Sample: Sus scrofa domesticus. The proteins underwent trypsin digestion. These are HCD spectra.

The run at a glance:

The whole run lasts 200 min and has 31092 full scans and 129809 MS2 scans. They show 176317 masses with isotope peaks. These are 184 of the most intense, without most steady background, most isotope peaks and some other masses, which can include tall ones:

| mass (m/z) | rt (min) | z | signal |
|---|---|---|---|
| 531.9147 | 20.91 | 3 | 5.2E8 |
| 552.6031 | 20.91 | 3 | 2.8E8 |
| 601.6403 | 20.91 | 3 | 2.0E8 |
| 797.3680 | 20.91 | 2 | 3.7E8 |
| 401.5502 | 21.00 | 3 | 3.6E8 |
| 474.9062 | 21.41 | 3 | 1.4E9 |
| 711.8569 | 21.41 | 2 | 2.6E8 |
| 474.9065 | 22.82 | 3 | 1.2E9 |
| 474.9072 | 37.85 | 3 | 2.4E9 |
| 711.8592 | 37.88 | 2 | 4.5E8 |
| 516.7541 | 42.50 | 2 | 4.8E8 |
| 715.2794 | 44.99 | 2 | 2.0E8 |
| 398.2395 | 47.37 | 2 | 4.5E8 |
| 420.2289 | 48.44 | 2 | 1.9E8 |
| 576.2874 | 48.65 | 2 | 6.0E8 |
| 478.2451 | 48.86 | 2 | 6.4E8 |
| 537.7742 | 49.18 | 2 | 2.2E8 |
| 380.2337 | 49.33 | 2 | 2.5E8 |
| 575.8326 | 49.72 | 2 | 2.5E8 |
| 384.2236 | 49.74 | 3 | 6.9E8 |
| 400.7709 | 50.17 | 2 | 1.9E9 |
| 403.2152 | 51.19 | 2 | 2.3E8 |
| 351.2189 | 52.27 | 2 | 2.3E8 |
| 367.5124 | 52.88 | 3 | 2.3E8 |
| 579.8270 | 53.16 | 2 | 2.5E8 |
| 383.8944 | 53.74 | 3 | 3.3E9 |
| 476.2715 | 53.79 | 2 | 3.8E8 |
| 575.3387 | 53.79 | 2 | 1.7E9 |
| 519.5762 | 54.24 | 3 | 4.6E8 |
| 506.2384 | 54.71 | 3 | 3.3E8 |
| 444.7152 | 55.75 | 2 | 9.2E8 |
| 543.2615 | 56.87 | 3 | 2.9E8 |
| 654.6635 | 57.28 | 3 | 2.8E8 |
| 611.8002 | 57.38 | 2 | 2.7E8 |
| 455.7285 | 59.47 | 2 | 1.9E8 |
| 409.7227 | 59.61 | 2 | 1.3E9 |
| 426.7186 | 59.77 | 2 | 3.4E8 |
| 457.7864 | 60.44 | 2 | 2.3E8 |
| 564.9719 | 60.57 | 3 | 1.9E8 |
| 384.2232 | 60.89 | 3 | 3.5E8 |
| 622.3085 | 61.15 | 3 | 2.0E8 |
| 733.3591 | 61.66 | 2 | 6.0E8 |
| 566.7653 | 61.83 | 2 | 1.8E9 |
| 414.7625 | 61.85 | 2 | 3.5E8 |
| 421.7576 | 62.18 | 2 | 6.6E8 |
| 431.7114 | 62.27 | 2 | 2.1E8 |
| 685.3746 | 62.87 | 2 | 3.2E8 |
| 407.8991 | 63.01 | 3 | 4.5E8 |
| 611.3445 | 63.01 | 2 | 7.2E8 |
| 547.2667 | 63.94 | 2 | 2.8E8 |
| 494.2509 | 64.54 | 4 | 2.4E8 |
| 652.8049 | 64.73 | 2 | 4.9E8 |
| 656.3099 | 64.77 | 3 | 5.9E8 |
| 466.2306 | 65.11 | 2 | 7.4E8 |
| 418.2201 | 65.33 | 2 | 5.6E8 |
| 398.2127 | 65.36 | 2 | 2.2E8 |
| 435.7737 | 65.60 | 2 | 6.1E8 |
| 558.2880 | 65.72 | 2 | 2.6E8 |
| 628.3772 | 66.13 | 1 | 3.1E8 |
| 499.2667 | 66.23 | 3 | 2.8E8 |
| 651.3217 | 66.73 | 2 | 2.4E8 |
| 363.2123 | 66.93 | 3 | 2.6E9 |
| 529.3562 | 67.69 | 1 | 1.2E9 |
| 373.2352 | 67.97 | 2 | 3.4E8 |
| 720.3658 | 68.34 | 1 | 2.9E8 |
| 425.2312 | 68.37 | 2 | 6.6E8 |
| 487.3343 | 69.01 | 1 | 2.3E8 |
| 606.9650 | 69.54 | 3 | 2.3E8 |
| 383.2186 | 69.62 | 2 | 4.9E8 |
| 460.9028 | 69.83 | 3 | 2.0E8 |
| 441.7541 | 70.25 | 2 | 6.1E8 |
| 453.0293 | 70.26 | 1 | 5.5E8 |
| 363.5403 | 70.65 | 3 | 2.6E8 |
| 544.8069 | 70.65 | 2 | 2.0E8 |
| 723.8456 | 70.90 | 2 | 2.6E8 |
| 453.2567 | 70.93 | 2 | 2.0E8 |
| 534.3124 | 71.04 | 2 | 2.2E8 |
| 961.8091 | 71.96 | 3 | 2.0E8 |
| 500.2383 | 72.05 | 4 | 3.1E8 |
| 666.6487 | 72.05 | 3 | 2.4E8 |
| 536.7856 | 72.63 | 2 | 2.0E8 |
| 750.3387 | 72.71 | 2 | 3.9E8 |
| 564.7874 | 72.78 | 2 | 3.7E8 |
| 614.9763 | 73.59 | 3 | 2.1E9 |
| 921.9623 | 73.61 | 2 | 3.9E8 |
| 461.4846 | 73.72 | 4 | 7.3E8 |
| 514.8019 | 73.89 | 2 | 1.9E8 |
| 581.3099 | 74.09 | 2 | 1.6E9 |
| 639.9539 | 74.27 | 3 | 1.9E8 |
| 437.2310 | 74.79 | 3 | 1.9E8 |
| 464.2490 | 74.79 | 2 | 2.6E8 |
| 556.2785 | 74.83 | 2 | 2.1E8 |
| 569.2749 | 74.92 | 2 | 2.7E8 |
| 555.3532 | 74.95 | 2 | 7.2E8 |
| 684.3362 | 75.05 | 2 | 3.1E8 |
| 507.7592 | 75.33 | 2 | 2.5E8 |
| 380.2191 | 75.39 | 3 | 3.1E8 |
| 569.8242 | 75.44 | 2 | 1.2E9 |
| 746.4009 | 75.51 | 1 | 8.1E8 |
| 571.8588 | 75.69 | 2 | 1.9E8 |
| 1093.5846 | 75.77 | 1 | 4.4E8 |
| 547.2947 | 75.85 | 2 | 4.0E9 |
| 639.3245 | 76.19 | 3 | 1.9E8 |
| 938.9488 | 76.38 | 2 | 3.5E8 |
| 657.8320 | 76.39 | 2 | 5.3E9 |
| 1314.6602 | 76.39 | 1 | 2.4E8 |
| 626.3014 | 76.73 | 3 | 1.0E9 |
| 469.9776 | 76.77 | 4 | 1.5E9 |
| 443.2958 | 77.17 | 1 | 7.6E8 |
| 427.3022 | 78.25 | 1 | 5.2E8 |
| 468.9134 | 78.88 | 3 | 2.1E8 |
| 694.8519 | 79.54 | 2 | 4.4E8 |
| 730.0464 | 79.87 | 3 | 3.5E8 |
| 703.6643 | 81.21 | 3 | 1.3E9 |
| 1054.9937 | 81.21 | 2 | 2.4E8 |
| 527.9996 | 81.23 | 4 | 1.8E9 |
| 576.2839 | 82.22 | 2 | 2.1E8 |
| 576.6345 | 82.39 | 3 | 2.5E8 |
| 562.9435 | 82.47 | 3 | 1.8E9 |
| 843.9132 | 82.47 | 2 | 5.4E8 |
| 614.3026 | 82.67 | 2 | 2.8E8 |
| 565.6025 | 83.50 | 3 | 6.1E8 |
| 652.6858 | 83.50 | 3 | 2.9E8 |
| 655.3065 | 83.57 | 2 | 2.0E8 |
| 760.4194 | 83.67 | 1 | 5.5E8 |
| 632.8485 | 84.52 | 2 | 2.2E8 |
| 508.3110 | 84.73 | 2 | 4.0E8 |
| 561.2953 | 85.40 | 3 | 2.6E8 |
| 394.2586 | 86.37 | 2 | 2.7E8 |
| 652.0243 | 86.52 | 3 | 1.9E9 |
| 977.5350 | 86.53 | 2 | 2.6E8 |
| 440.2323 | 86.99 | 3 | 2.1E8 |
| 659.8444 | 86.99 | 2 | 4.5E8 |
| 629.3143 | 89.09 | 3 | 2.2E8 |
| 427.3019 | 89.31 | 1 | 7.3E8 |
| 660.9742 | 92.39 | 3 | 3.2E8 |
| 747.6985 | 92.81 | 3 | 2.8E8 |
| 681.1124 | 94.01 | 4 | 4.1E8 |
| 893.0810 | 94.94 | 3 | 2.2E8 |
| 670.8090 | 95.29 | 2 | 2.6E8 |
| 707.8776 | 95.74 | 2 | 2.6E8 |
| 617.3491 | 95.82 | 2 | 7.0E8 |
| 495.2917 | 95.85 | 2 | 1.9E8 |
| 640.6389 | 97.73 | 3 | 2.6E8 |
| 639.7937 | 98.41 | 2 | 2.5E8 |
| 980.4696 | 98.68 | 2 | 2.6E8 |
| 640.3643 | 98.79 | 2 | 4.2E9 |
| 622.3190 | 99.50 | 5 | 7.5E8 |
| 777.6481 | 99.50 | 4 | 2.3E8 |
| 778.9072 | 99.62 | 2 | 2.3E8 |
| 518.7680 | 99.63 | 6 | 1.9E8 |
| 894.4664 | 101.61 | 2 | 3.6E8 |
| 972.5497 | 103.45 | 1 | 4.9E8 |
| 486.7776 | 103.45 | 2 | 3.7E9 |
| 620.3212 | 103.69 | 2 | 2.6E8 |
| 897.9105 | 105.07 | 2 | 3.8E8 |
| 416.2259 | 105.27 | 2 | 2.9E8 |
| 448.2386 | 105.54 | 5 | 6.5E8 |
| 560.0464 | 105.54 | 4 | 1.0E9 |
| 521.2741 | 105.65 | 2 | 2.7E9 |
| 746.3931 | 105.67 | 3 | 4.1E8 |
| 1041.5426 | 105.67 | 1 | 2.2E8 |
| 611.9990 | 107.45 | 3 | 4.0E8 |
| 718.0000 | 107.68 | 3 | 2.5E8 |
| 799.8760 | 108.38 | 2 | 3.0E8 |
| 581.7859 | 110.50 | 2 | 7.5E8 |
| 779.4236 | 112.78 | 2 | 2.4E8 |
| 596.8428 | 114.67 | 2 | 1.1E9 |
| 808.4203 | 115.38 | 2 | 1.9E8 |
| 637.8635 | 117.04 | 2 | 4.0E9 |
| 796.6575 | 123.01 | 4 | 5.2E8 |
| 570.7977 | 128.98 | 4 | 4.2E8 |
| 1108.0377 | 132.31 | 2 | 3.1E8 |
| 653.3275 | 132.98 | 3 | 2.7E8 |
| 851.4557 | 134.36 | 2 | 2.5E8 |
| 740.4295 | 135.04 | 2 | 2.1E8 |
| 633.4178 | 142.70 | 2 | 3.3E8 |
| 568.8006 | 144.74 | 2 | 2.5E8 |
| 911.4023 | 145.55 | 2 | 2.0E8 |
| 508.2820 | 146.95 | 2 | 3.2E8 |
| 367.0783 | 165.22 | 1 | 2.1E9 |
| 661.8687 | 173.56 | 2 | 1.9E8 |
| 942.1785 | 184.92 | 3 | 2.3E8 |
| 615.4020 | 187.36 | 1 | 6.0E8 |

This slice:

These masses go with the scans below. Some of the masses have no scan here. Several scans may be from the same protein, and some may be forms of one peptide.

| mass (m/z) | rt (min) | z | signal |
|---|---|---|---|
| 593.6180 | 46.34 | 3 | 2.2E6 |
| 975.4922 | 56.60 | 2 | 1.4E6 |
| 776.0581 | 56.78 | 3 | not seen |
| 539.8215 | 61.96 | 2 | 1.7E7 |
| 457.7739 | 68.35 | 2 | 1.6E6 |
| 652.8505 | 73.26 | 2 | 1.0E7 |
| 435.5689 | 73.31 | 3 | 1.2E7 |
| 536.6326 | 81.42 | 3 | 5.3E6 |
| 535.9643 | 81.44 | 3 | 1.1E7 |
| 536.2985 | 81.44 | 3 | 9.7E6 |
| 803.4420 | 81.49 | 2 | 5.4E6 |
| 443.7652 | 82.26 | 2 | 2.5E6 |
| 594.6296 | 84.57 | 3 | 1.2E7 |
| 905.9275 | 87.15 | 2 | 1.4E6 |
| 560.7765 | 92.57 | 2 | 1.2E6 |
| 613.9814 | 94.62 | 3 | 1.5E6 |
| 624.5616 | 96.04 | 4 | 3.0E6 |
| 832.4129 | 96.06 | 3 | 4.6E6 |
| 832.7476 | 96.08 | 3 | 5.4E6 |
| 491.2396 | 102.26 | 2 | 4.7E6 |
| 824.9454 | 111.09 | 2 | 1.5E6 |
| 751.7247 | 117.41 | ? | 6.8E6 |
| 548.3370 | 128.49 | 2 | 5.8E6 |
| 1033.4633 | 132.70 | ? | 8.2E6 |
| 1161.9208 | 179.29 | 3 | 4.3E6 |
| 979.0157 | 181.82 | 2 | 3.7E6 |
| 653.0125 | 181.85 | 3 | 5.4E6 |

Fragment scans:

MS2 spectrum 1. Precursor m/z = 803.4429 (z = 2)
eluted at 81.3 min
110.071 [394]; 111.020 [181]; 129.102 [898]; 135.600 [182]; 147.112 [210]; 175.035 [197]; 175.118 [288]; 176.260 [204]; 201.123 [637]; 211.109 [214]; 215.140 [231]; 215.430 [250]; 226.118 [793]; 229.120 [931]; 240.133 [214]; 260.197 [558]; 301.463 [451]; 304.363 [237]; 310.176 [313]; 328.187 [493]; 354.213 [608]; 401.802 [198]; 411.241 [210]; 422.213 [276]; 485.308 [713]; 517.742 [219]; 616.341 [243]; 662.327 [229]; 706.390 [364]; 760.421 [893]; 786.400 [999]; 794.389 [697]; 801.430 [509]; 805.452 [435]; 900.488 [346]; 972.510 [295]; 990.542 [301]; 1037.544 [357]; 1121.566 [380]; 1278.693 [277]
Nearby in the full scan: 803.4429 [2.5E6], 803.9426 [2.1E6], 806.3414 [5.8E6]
Peaks accounted for:
Imm-H: 110.071
a2: 201.123
b2-18: 211.109
internal PQ: 226.118
b2: 229.120
y2: 260.197
b3-18: 310.176
b3: 328.187
internal PQK: 354.213
internal QHVG: 422.213
y4: 485.308
y5: 616.341
b6: 706.390
y7: 801.430
b7: 805.452
y8: 900.488
b9-18: 972.510
b9: 990.542
y9: 1037.544
b10: 1121.566
y11: 1278.693
Peptide candidates:
#1 EVVLQHVGQMPQKL (99%)
Source protein: Thrombomodulin (THBD, A0A8W4FEQ7)

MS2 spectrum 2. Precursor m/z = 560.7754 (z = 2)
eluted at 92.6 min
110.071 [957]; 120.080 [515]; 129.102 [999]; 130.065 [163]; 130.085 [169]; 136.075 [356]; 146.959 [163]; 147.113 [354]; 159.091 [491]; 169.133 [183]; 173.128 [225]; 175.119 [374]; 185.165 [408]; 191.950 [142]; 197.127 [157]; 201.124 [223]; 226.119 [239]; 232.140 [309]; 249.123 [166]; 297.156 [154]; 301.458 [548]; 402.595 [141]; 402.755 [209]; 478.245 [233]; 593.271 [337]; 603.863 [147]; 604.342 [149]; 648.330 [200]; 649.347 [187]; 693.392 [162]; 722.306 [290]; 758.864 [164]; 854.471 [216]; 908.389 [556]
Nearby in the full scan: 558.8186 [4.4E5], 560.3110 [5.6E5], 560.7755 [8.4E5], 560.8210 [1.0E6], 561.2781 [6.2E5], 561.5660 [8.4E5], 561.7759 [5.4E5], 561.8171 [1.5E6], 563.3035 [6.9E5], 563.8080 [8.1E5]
Peaks accounted for:
Imm-W: 159.091
y1: 175.119
a2: 185.165
y4: 478.245
y5: 593.271
y6: 722.306
y7: 908.389
Peptide candidates:
#1 LVWEDAMTR (95%)
Source protein: Extracellular matrix protein 1 (ECM1, A0A0B8RTR5)

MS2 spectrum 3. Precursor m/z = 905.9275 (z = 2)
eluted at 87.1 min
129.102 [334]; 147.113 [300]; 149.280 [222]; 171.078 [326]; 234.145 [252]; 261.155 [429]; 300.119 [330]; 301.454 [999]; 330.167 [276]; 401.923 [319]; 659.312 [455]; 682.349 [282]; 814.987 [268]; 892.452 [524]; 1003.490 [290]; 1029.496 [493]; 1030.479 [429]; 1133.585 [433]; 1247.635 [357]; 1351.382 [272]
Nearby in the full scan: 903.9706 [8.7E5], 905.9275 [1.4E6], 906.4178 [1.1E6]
Peaks accounted for:
y1-18: 129.102
y1: 147.113
b2-18: 171.078
y2: 261.155
b3-18: 300.119
y7: 892.452
y8-17: 1003.490
y9: 1133.585
y10: 1247.635
Peptide candidates:
#1 TSENMNLQFENQLNK with an M+1 precursor (90%)
Source protein: Cell division cycle and apoptosis regulator protein 1 (CCAR1, A0A0B8RTV6)

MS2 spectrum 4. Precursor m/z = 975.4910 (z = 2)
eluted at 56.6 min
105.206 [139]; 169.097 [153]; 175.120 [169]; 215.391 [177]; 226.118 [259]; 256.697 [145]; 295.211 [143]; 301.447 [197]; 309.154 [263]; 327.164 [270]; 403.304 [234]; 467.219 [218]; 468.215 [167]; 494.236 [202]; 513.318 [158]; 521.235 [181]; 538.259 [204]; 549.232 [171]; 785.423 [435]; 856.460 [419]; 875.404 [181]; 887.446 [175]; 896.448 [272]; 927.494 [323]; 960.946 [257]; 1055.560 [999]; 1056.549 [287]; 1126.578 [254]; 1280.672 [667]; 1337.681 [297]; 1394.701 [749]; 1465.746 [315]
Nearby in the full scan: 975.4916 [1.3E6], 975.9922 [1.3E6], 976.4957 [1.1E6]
Peaks accounted for:
internal PA: 169.097
y1: 175.120
internal PAG: 226.118
b4-18: 309.154
b4: 327.164
b6-18: 467.219
y5: 513.318
b7-18: 538.259
y9: 785.423
y10: 856.460
y23-18(2+): 887.446
y23(2+): 896.448
y11: 927.494
y13: 1055.560
y14: 1126.578
y16: 1280.672
y17: 1337.681
y18: 1394.701
y19: 1465.746
Peptide candidates:
#1 ASPAGTAGGPGAGAAAGGTGPVAAR (99%)
Source protein: Transcription initiation factor TFIID subunit 10 (TAF10, A0A4X1SH41)

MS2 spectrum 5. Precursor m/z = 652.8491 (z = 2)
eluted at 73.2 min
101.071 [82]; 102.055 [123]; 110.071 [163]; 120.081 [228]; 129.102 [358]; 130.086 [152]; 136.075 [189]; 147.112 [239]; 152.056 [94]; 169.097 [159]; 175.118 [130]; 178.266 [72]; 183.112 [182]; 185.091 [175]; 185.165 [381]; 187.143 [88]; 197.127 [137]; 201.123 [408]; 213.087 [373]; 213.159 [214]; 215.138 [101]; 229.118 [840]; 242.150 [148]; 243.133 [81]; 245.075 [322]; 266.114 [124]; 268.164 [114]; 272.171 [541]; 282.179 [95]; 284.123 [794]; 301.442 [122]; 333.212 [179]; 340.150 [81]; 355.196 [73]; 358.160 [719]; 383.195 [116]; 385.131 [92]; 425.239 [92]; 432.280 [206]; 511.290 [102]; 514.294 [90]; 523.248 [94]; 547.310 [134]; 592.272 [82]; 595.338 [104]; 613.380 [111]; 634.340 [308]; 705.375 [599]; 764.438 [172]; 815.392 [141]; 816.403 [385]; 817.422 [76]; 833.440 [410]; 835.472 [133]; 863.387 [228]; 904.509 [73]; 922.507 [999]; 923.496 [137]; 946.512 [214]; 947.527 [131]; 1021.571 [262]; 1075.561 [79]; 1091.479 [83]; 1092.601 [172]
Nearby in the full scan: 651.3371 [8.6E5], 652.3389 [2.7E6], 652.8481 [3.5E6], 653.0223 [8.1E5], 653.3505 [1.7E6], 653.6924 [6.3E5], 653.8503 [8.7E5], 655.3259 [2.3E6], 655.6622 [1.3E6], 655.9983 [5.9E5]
Peaks accounted for:
Imm-E: 102.055
Imm-H: 110.071
y1: 175.118
a2: 185.091
b2: 213.087
b3-18: 266.114
internal PAV: 268.164
y2: 272.171
b3: 284.123
a4: 355.196
b4: 383.195
y9(2+): 511.290
y4: 514.294
b6-18: 523.248
y11(2+): 595.338
y6: 764.438
y7: 835.472
y8: 922.507
y9: 1021.571
y10: 1092.601
Peptide candidates:
#1 DPAVSALHIEPR (99%)
Source protein: Glutathione S-transferase omega-1 (GSTO1, Q9N1F5)

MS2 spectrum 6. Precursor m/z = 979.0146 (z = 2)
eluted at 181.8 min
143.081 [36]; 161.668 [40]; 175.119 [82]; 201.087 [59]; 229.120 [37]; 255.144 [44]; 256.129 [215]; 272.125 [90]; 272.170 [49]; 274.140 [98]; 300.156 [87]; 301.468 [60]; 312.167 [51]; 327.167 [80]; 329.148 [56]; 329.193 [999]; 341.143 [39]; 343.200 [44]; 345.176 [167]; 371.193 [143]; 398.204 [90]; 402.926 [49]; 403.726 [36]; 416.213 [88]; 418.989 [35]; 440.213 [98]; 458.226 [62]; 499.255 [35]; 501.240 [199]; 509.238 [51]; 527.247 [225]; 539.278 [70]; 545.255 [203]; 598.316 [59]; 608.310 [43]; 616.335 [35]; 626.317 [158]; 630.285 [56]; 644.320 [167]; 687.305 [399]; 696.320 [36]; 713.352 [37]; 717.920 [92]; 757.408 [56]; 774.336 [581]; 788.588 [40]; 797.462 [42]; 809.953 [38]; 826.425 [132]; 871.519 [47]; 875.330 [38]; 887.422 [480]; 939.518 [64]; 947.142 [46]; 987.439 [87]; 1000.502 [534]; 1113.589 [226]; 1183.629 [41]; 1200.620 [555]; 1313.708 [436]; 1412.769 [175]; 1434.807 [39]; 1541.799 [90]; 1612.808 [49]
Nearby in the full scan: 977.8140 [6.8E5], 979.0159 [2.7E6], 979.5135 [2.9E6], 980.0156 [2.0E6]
Peaks accounted for:
internal AA: 143.081
y1: 175.119
internal AE: 201.087
internal EV: 229.120
y2-17: 255.144
b3-18: 256.129
internal AAE: 272.125
y2: 272.170
b3: 274.140
internal AEV: 300.156
y3-17: 312.167
b4-18: 327.167
y3: 329.193
b4: 345.176
internal VAAE: 371.193
b5-18: 398.204
b5: 416.213
y5: 501.240
b6-18: 527.247
b6: 545.255
b7-18: 626.317
y6: 630.285
b7: 644.320
y7: 687.305
b8: 757.408
y8: 774.336
b9-18: 826.425
y9: 887.422
b10-18: 939.518
y10: 1000.502
y11: 1113.589
y12: 1200.620
y13: 1313.708
y14: 1412.769
y15: 1541.799
Peptide candidates:
#1 SSVAAEVISLLLSGEGDGPR (99%)
Source protein: Thrombomodulin (THBD, A0A8W4FEQ7)

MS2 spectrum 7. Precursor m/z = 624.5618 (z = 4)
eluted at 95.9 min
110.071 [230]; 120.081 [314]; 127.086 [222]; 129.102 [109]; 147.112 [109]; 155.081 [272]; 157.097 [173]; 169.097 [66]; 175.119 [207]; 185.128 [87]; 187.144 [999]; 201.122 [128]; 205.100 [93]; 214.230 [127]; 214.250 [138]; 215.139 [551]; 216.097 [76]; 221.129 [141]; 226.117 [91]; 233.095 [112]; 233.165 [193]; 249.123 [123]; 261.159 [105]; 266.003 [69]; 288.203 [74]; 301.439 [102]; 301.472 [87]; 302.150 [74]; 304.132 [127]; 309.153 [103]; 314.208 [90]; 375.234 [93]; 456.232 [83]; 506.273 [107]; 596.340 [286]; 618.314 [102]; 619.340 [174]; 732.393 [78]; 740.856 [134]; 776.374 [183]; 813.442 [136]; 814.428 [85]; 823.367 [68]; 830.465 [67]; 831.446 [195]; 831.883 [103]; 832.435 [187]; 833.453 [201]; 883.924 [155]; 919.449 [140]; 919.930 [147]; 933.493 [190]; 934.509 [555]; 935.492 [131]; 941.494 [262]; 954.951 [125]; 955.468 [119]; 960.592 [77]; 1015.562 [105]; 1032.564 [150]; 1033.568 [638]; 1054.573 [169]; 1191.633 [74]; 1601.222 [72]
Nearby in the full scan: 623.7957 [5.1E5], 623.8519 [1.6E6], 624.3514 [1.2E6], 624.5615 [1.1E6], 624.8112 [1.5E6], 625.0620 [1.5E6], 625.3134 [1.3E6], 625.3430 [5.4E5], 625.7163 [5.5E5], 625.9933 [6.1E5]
Peaks accounted for:
Imm-H: 110.071
Imm-F: 120.081
a2: 127.086
b2: 155.081
y1: 175.119
b3: 226.117
b4-18: 309.153
y3: 375.234
y4: 506.273
y12(2+): 740.856
y13(2+): 776.374
y7: 813.442
y14-17(2+): 831.883
y15(2+): 883.924
y16(2+): 919.449
y8: 941.494
y17(2+): 954.951
y9: 1054.573
y10: 1191.633
Peptide candidates:
#1 GPATFLAASQAC[Carbamidomethyl]EHLQGHLMTVR (99%)
Source protein: Thrombomodulin (THBD, A0A8W4FEQ7)
Likely co-fragmented peptide: TIVTTLQDSIR (2+, m/z 623.86): b2 215.139, y2 288.203, b3 314.208, y5 618.314, y8 933.493, y9 1032.564

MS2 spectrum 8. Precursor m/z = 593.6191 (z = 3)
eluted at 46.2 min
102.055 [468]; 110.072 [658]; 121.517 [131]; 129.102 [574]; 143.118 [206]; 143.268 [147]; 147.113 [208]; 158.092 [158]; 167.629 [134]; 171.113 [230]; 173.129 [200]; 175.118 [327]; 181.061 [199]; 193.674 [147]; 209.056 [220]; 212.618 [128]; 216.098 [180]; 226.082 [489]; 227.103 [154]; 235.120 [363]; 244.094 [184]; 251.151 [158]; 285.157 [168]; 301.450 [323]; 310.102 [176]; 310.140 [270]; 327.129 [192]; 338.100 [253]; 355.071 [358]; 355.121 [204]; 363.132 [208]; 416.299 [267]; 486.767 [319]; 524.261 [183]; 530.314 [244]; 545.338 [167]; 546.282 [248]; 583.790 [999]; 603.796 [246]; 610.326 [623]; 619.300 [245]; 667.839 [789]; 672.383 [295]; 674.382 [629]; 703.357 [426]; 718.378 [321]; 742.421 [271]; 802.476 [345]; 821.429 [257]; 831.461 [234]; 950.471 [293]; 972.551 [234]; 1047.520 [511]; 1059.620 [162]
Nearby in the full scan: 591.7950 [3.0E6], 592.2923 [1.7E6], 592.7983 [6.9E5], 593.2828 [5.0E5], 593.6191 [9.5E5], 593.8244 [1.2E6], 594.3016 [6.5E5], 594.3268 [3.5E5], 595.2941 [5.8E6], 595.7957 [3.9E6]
Peaks accounted for:
a1: 102.055
y1-18: 129.102
y1: 147.113
a2: 216.098
b2-18: 226.082
b2: 244.094
b3-18: 355.121
y3: 416.299
y9(2+): 530.314
y4: 545.338
y10(2+): 610.326
y11(2+): 667.839
y5: 674.382
y12(2+): 703.357
y6: 802.476
y9: 1059.620
Peptide candidates:
#1 ENEADC[Carbamidomethyl]SGLKEELRK with an M+1 precursor (99%)
Source protein: Glutathione S-transferase omega-1 (GSTO1, Q9N1F5)

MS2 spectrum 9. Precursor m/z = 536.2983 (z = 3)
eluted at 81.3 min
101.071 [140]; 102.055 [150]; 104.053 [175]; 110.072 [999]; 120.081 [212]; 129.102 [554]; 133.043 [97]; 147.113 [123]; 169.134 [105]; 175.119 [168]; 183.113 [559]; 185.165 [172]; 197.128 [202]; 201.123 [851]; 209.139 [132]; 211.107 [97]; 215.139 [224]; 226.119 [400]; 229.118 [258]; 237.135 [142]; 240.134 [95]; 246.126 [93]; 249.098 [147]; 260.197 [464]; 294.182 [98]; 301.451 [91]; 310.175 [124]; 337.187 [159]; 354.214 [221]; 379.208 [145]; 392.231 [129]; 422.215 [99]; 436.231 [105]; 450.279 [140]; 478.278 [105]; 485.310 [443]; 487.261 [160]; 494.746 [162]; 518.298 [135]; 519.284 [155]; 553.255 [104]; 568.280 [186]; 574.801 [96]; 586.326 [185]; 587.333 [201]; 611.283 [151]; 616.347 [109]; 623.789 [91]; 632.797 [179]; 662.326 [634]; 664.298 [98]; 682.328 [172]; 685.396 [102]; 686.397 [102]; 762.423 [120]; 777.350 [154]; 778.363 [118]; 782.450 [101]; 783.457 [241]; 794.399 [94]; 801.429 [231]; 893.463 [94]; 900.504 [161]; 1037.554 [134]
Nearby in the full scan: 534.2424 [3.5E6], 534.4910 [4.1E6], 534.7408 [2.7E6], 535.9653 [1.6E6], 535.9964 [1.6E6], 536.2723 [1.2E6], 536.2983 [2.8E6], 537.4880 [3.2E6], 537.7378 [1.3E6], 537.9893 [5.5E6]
Peaks accounted for:
Imm-Q: 101.071
a1: 102.055
Imm-M: 104.053
Imm-H: 110.072
a2: 201.123
b2-18: 211.107
b2: 229.118
y2: 260.197
b3-18: 310.175
internal PQK: 354.214
internal LQH: 379.208
internal QHVG: 422.215
internal VLQH: 478.278
y4: 485.310
b9-17(2+): 487.261
y9(2+): 519.284
y10-17(2+): 574.801
y5: 616.347
y7: 801.429
y8: 900.504
y9: 1037.554
Peptide candidates:
#1 EVVLQHVGQMPQKL with an M+1 precursor (99%)
Source protein: Thrombomodulin (THBD, A0A8W4FEQ7)

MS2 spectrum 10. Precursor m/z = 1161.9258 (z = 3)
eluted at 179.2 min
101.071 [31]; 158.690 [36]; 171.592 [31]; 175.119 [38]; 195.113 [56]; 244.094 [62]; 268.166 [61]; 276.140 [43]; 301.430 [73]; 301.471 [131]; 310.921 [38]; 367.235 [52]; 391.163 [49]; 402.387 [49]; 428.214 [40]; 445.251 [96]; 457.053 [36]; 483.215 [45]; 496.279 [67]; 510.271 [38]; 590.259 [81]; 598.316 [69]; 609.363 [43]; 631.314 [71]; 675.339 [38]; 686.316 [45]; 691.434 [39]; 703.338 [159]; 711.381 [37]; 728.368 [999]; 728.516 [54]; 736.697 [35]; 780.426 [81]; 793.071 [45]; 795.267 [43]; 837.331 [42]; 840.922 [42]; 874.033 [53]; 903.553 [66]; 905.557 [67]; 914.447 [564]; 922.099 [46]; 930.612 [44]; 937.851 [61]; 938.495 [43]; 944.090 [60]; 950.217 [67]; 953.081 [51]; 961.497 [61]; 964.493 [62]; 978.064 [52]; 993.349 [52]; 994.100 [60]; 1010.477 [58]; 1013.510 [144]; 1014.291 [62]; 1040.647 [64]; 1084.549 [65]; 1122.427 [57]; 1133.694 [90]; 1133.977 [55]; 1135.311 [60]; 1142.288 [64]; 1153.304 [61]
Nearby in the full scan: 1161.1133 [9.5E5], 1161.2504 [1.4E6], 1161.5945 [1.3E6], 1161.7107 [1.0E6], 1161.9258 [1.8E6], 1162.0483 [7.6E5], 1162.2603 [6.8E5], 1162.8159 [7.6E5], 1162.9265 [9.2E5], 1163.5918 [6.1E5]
Peaks accounted for:
a2: 101.071
y1: 175.119
b3: 244.094
internal PLG: 268.166
internal LPVG: 367.235
b4: 391.163
internal PVGSS: 428.214
y4: 445.251
internal PGEAQ: 483.215
internal PLGVE: 496.279
b6: 590.259
internal PLGVEL: 609.363
y6: 631.314
b7-17: 686.316
b7: 703.338
y7: 728.368
y8: 914.447
y9: 1013.510
y10: 1084.549
Peptide candidates:
#1 GADFQALPVGSSVAVTPLGVELEC[Carbamidomethyl]AVWPGEAQAR with an M+2 precursor (90%)
Source protein: Thrombomodulin (THBD, A0A8W4FEQ7)

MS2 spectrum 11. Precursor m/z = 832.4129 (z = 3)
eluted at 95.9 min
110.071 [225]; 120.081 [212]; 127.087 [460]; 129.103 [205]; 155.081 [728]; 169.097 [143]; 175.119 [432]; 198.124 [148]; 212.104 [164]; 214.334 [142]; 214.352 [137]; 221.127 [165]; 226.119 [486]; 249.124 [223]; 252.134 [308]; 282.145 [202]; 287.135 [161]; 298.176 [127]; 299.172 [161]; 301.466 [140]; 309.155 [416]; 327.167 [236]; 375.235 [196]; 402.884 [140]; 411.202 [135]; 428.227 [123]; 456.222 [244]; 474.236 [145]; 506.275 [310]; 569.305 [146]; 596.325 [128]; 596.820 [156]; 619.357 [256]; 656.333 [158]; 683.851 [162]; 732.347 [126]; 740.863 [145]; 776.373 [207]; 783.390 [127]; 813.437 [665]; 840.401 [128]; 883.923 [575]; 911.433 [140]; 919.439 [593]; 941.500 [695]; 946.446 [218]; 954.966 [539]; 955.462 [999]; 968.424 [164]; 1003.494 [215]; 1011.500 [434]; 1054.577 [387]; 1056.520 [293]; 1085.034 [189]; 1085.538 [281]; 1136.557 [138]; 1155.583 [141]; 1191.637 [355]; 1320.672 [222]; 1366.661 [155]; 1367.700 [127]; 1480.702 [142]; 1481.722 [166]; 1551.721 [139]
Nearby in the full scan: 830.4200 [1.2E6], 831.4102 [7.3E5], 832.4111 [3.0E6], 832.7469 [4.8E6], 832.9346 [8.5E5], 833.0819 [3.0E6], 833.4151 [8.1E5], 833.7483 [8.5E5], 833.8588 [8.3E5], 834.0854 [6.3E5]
The same neutral mass as scan 7, at another charge and at about the same time. The peaks in common include that scan's y8, y9, y10, y12(2+), y13(2+), y15(2+), y16(2+) and y17(2+).
Peaks accounted for:
Imm-H: 110.071
Imm-F: 120.081
a2: 127.087
b2: 155.081
internal PA: 169.097
y1: 175.119
a3: 198.124
internal TF-28: 221.127
b3: 226.119
internal TF: 249.124
internal ASQ: 287.135
a4: 299.172
b4-18: 309.155
b4: 327.167
y3: 375.235
b5-18: 456.222
b5: 474.236
y4: 506.275
b6-18: 569.305
y10(2+): 596.325
y5: 619.357
y12-17(2+): 732.347
y12(2+): 740.863
y13(2+): 776.373
y7: 813.437
y14(2+): 840.401
y15(2+): 883.923
y16(2+): 919.439
y8: 941.500
y17-17(2+): 946.446
y17(2+): 954.966
y17(2+)+i: 955.462
y18(2+): 1011.500
y9: 1054.577
y19(2+): 1085.034
y19(2+)+i: 1085.538
y10: 1191.637
y11: 1320.672
y12: 1480.702
y13: 1551.721
Peptide candidates:
#1 GPATFLAASQAC[Carbamidomethyl]EHLQGHLMTVR (99%)
Source protein: Thrombomodulin (THBD, A0A8W4FEQ7)

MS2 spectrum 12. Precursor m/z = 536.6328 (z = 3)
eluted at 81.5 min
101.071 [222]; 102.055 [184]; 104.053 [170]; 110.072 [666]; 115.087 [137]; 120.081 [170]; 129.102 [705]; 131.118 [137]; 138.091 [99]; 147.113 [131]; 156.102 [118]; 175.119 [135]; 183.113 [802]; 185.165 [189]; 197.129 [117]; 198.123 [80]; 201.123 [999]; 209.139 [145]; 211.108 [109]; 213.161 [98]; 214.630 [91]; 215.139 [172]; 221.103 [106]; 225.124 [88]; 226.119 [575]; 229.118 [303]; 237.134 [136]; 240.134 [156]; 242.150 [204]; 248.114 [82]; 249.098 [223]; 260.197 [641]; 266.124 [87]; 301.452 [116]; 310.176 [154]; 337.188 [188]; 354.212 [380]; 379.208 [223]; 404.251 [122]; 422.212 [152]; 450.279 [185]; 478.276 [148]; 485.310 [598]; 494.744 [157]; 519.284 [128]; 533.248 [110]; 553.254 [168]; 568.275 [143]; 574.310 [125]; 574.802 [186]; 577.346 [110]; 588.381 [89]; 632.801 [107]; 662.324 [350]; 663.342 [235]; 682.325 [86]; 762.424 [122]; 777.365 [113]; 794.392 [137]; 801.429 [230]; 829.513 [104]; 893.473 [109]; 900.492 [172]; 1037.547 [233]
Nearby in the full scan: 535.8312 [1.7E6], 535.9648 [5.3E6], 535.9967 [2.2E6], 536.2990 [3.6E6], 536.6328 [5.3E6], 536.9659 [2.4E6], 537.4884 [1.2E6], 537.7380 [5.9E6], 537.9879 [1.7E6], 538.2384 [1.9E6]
Peaks accounted for:
Imm-Q: 101.071
a1: 102.055
Imm-M: 104.053
Imm-H: 110.072
a2: 201.123
b2-18: 211.108
b2: 229.118
y2: 260.197
b3-18: 310.176
internal PQK: 354.212
internal LQH: 379.208
internal QHVG: 422.212
internal VLQH: 478.276
y4: 485.310
y9(2+): 519.284
y10-17(2+): 574.802
y7: 801.429
y8: 900.492
y9: 1037.547
Peptide candidates:
#1 EVVLQHVGQMPQKL with an M+2 precursor (90%)
Source protein: Thrombomodulin (THBD, A0A8W4FEQ7)

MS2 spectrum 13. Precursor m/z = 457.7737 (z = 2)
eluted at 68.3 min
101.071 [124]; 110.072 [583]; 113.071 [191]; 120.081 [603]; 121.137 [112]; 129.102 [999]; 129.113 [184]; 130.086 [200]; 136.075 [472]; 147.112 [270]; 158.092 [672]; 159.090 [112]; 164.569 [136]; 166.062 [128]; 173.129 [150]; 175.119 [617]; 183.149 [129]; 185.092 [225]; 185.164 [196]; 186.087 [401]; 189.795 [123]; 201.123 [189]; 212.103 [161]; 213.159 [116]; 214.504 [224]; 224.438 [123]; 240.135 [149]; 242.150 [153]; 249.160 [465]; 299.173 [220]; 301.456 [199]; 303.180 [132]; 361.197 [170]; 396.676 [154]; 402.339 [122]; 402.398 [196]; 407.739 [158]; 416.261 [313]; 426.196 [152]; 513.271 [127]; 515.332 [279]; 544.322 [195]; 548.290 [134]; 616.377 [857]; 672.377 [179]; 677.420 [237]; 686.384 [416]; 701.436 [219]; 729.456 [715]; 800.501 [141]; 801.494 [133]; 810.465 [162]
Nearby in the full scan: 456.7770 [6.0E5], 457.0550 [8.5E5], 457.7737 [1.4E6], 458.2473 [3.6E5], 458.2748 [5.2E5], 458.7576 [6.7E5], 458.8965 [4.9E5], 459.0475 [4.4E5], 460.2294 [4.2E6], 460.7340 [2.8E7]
Peaks accounted for:
Imm-Q: 101.071
Imm-R: 129.113
a2: 158.092
y1: 175.119
b2: 186.087
b3: 299.173
y2: 303.180
y3: 416.261
y4: 515.332
y5: 616.377
y6: 729.456
y7: 800.501
Peptide candidates:
#1 NALTVLQR (99%)
Source protein: Exocyst complex component 2 (EXOC2, A0A8D1KWR2)

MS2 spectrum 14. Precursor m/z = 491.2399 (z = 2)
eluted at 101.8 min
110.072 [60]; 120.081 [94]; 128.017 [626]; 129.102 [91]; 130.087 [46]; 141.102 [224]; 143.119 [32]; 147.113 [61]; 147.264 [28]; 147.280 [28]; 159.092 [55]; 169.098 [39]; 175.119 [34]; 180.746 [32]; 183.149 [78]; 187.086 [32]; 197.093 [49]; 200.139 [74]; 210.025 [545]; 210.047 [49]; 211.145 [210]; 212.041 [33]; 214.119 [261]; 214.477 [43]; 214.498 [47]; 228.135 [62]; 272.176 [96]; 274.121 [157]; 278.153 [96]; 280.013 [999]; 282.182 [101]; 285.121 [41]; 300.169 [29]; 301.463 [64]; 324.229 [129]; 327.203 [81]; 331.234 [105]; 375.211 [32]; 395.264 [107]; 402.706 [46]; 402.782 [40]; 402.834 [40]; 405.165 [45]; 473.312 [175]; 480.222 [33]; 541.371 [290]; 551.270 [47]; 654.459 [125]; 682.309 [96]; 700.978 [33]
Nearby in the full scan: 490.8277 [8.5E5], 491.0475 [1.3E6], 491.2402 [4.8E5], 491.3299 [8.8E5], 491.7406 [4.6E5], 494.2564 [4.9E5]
Peaks accounted for:
y1-18: 129.102
y1-17: 130.087
y1: 147.113
Imm-W: 159.092
a2: 272.176
y2: 278.153
b2: 300.169
y5: 551.270
y6: 682.309
Peptide candidates:
#1 LWMAAMMK (90%)
Source protein: Glutathione S-transferase omega-1 (GSTO1, Q9N1F5)

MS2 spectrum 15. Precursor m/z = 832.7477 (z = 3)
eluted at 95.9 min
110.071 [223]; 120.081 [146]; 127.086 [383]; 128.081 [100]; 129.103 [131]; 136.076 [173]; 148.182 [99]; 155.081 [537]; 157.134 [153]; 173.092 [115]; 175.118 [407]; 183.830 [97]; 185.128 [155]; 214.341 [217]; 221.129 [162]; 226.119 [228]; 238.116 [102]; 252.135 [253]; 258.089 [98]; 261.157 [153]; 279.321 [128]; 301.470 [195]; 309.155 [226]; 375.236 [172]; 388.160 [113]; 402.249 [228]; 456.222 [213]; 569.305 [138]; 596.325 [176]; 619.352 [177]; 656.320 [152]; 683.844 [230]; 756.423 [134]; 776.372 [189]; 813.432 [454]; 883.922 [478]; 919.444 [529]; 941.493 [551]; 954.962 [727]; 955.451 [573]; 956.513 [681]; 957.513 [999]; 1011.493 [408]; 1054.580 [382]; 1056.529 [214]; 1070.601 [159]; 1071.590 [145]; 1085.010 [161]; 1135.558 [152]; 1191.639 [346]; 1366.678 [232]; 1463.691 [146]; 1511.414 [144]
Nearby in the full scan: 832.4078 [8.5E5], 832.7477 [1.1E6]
Peaks accounted for:
Imm-H: 110.071
Imm-F: 120.081
a2: 127.086
b2: 155.081
internal LA-28: 157.134
internal AT: 173.092
y1: 175.118
internal LA: 185.128
b3: 226.119
internal FL: 261.157
b4-18: 309.155
y3: 375.236
b5-18: 456.222
b6-18: 569.305
y10(2+): 596.325
y5: 619.352
y6: 756.423
y13(2+): 776.372
y7: 813.432
y15(2+): 883.922
y16(2+): 919.444
y8: 941.493
y17(2+): 954.962
y18(2+): 1011.493
y9: 1054.580
y20(2+): 1135.558
y10: 1191.639
y12-17: 1463.691
Peptide candidates:
#1 GPATFLAASQAC[Carbamidomethyl]EHLQGHLMTVR with an M+1 precursor (99%)
Source protein: Thrombomodulin (THBD, A0A8W4FEQ7)

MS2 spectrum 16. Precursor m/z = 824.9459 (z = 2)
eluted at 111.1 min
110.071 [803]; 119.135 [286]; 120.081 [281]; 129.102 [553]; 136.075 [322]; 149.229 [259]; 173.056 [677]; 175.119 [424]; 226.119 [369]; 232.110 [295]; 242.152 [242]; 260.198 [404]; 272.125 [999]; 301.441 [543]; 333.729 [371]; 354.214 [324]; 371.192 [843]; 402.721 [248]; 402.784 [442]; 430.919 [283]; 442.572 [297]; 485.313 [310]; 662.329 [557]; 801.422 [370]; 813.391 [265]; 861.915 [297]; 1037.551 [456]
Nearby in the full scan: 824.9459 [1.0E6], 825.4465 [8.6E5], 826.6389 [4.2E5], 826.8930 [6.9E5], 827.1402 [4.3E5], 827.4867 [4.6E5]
Against scan 1, the neutral mass is about 43.01 Da heavier. The peaks in common include that scan's y2, y4, y7 and y9. Moved by the same mass: that scan's b2 to 272.125, b3 to 371.192.
Peaks accounted for:
Imm-H: 110.071
b1: 173.056
internal PQ: 226.119
internal LQ: 242.152
y2: 260.198
b2: 272.125
internal PQK: 354.214
b3: 371.192
y4: 485.313
y7: 801.422
y9: 1037.551
Peptide candidates:
#1 [Carbamyl]-EVVLQHVGQMPQKL (90%)
Source protein: Thrombomodulin (THBD, A0A8W4FEQ7)

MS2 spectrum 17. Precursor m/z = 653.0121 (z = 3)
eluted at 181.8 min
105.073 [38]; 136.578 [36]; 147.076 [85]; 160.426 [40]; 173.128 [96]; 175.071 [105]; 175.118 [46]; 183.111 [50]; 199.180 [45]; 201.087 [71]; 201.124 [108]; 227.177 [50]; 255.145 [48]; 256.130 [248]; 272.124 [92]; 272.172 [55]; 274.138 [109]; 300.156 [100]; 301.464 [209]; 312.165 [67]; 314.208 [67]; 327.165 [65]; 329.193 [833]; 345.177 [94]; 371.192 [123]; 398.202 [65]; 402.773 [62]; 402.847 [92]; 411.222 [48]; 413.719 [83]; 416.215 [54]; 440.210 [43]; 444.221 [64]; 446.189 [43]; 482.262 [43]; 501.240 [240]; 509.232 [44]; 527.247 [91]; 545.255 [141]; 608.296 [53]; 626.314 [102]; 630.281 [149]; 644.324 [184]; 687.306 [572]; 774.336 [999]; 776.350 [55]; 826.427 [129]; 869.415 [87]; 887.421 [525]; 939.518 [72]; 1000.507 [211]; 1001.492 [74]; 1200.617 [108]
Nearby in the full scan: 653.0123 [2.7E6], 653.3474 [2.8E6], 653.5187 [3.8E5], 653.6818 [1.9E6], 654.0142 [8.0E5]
Same neutral mass as scan 6, at another charge and at about the same time. The peaks in common include that scan's y3, y5, y6, y7, y8, y9, y10 and y12.
Peaks accounted for:
a2: 147.076
internal IS-28: 173.128
b2: 175.071
y1: 175.118
internal IS-18: 183.111
internal LL-28: 199.180
internal AE: 201.087
internal IS: 201.124
internal LL: 227.177
y2-17: 255.145
b3-18: 256.130
internal AAE: 272.124
y2: 272.172
b3: 274.138
internal AEV: 300.156
y3-17: 312.165
internal ISL: 314.208
b4-18: 327.165
y3: 329.193
b4: 345.177
internal VAAE: 371.192
b5-18: 398.202
b5: 416.215
y4: 444.221
y5: 501.240
b6-18: 527.247
b6: 545.255
b7-18: 626.314
y6: 630.281
b7: 644.324
y7: 687.306
y8: 774.336
b9-18: 826.427
y9-18: 869.415
y9: 887.421
b10-18: 939.518
y10: 1000.507
y12: 1200.617
Peptide candidates:
#1 SSVAAEVISLLLSGEGDGPR (99%)
Source protein: Thrombomodulin (THBD, A0A8W4FEQ7)

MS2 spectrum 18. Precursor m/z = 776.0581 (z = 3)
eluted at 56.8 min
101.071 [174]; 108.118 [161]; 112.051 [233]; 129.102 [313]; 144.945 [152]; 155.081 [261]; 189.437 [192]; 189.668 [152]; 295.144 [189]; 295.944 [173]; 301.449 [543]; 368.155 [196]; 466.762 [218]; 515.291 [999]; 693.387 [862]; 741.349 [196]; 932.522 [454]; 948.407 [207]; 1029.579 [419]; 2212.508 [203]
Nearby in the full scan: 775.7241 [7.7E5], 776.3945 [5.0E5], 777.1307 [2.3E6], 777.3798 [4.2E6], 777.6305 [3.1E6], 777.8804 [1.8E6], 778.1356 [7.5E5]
Peaks accounted for:
Imm-Q: 101.071
y1-18: 129.102
internal PG: 155.081
y10(2+): 466.762
y11(2+): 515.291
y7: 693.387
y10: 932.522
y11: 1029.579
Peptide candidates:
#1 GGTQQQQQQPGASPPAAPPAPSPK with an M+1 precursor (60%)
Source protein: glutaminase (GLS, A0A8D0YP14), if the peptide is right

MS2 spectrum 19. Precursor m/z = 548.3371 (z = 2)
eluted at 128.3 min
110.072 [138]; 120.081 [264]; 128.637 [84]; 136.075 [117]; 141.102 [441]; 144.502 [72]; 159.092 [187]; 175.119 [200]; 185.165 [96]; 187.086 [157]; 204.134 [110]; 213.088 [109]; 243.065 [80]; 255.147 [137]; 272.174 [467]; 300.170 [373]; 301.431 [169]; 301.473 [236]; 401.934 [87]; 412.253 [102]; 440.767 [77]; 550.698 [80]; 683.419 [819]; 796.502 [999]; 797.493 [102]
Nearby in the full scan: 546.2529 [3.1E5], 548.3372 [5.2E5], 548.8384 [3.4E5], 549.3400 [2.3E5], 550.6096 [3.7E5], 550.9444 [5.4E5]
Peaks accounted for:
Imm-W: 159.092
y1: 175.119
y2-17: 255.147
y2: 272.174
b2: 300.170
internal IGLQ: 412.253
y6: 683.419
y7: 796.502
Peptide candidates:
#1 LWIGLQLPR (99%)
Source protein: Thrombomodulin (THBD, A0A8W4FEQ7)

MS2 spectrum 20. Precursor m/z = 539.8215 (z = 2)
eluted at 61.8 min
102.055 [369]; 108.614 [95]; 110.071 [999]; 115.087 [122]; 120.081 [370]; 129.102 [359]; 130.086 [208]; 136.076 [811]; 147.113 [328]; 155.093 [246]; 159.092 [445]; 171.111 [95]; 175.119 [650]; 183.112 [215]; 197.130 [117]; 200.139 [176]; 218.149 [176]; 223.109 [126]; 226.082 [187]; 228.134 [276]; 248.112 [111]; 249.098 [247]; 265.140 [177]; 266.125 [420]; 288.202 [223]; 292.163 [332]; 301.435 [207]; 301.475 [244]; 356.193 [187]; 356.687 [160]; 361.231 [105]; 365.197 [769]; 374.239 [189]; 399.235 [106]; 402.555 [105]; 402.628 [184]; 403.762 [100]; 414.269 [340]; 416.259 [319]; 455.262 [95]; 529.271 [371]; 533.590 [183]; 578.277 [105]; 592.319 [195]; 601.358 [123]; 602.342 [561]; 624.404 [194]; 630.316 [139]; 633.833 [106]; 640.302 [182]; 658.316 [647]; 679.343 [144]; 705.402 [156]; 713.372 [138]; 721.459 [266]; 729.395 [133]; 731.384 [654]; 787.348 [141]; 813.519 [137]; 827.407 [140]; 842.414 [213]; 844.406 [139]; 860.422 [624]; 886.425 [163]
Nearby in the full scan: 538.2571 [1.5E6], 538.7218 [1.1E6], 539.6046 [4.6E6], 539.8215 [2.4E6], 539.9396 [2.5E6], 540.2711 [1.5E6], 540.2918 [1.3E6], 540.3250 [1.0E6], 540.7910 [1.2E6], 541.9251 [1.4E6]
Peaks accounted for:
Imm-H: 110.071
y1-18: 129.102
y1-17: 130.086
y1: 147.113
b2-18: 248.112
b2-17: 249.098
b2: 266.125
b3: 365.197
y3: 374.239
internal QVIN: 455.262
b5: 592.319
b6: 705.402
y7: 813.519
Peptide candidates:
#1 HQVININLK (99%)
Source protein: Glutathione S-transferase omega-1 (GSTO1, Q9N1F5)

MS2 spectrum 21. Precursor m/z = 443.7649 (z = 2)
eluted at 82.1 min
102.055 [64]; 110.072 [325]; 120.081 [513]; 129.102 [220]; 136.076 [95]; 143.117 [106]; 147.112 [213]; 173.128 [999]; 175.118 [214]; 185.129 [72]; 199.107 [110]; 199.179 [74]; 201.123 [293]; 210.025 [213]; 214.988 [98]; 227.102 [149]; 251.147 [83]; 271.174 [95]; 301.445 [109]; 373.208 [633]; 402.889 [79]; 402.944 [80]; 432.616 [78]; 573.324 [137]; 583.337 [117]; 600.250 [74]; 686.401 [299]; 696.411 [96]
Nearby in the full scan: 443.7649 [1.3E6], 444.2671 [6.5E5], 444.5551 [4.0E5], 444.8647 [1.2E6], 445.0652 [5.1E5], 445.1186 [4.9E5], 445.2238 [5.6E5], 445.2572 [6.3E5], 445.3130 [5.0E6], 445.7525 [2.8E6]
Peaks accounted for:
Imm-E: 102.055
y1-18: 129.102
y1: 147.112
a2: 173.128
internal PE-28: 199.107
b2: 201.123
internal PE: 227.102
y3: 373.208
y5: 573.324
y6: 686.401
Peptide candidates:
#1 SLLSLPEK (75%)
Source protein: Cell division cycle and apoptosis regulator protein 1 (CCAR1, A0A0B8RTV6), if the peptide is right

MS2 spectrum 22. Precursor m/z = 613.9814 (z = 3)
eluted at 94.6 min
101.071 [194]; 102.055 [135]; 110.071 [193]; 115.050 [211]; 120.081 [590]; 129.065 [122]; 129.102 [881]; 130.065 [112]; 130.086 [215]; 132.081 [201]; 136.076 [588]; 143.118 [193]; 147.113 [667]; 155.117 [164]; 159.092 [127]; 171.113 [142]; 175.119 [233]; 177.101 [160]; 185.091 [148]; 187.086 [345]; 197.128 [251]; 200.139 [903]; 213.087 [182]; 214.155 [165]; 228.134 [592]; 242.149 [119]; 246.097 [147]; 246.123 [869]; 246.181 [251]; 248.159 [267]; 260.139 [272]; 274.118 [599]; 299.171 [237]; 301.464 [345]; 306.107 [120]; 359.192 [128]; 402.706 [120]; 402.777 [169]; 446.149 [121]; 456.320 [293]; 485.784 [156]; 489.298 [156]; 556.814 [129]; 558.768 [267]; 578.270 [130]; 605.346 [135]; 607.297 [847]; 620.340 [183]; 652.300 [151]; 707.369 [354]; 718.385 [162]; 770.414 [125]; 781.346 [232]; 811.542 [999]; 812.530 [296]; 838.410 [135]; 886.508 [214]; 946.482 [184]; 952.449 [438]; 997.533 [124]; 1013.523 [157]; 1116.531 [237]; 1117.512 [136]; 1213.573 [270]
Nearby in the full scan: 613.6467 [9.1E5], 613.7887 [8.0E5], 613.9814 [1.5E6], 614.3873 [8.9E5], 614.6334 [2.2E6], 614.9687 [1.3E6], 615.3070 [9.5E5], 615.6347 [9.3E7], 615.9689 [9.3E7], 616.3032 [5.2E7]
Peaks accounted for:
Imm-H: 110.071
y1-18: 129.102
y1-17: 130.086
Imm-Y: 136.076
y1: 147.113
a2: 200.139
b2: 228.134
b3: 299.171
y10(2+): 558.768
y11(2+): 607.297
y6: 718.385
b16-17(2+): 838.410
y10: 1116.531
y11: 1213.573
Peptide candidates:
#1 NIAVLDPPDADHLYSAK with an M+1 precursor (90%)
Source protein: Cell division cycle and apoptosis regulator protein 1 (CCAR1, A0A0B8RTV6)

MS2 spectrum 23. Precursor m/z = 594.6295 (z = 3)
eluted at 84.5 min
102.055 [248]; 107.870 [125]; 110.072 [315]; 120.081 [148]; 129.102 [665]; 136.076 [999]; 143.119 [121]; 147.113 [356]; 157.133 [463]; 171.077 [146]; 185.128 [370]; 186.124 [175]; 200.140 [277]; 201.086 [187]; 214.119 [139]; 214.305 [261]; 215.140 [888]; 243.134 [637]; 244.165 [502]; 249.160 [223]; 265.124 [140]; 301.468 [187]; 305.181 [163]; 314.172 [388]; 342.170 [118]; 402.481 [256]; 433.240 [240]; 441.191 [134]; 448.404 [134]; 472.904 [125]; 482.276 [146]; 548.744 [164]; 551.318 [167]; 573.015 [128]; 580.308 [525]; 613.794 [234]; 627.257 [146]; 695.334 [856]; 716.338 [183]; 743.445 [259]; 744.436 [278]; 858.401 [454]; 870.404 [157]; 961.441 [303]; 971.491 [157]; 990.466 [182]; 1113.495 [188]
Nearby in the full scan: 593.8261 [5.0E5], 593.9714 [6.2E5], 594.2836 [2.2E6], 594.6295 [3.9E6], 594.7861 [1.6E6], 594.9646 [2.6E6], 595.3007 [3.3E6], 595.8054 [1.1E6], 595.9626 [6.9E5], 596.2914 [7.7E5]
Peaks accounted for:
Imm-E: 102.055
Imm-H: 110.072
y1-18: 129.102
y1: 147.113
a2: 215.140
b2: 243.134
y2: 244.165
b3: 314.172
y4: 482.276
y9-17(2+): 548.744
y10(2+): 613.794
y7: 870.404
y9: 1113.495
Peptide candidates:
#1 LEALELNEC[Carbamidomethyl]IDHTPK (99%)
Source protein: Glutathione S-transferase omega-1 (GSTO1, Q9N1F5)

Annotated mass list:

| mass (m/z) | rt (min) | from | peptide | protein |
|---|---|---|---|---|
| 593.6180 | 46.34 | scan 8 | ENEADC[Carbamidomethyl]SGLKEELRK with an M+1 precursor | GSTO1 |
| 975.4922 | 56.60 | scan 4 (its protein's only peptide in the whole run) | ASPAGTAGGPGAGAAAGGTGPVAAR | TAF10 (rests on one peptide) |
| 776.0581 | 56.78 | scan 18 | GGTQQQQQQPGASPPAAPPAPSPK with an M+1 precursor (uncertain) | GLS, if the peptide is right |
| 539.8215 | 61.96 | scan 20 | HQVININLK | GSTO1 |
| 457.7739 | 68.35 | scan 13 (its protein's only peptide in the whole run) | NALTVLQR | EXOC2 (rests on one peptide) |
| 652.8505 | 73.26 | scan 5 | DPAVSALHIEPR | GSTO1 |
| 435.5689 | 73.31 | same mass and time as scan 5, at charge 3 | DPAVSALHIEPR | GSTO1 |
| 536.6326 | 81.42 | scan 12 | EVVLQHVGQMPQKL with an M+2 precursor | THBD |
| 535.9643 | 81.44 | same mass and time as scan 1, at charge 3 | EVVLQHVGQMPQKL | THBD |
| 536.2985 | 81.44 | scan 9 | EVVLQHVGQMPQKL with an M+1 precursor | THBD |
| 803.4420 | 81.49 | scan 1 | EVVLQHVGQMPQKL | THBD |
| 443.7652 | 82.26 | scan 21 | SLLSLPEK (uncertain) | CCAR1, if the peptide is right |
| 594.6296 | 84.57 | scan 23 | LEALELNEC[Carbamidomethyl]IDHTPK | GSTO1 |
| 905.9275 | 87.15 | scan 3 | TSENMNLQFENQLNK with an M+1 precursor | CCAR1 |
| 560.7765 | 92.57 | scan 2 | LVWEDAMTR | ECM1 |
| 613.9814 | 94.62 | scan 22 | NIAVLDPPDADHLYSAK with an M+1 precursor | CCAR1 |
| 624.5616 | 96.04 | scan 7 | GPATFLAASQAC[Carbamidomethyl]EHLQGHLMTVR | THBD |
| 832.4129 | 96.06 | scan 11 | GPATFLAASQAC[Carbamidomethyl]EHLQGHLMTVR | THBD |
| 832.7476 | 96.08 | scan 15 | GPATFLAASQAC[Carbamidomethyl]EHLQGHLMTVR with an M+1 precursor | THBD |
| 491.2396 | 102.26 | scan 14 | LWMAAMMK | GSTO1 |
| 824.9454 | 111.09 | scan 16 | [Carbamyl]-EVVLQHVGQMPQKL | THBD |
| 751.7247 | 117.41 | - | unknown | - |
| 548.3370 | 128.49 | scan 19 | LWIGLQLPR | THBD |
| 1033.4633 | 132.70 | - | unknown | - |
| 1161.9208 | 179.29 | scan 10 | GADFQALPVGSSVAVTPLGVELEC[Carbamidomethyl]AVWPGEAQAR with an M+2 precursor | THBD |
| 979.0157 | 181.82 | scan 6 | SSVAAEVISLLLSGEGDGPR | THBD |
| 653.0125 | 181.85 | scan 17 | SSVAAEVISLLLSGEGDGPR | THBD |

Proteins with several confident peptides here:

- Scans 1, 6, 7, 9, 10, 11, 12, 15, 16, 17 and 19: 5 peptides of Thrombomodulin (THBD, A0A8W4FEQ7). These scans cover residues 41-92, 200-233 and 566-579 of its 579 residues.
- Scans 3 and 22: 2 peptides of Cell division cycle and apoptosis regulator protein 1 (CCAR1, A0A0B8RTV6). These scans cover residues 432-448 and 1099-1113 of its 1150 residues. Scan 21 may belong here too.
- Scans 5, 8, 14, 20 and 23: 5 peptides of Glutathione S-transferase omega-1 (GSTO1, Q9N1F5). These scans cover residues 49-57, 134-148, 184-198 and 201-220 of its 241 residues.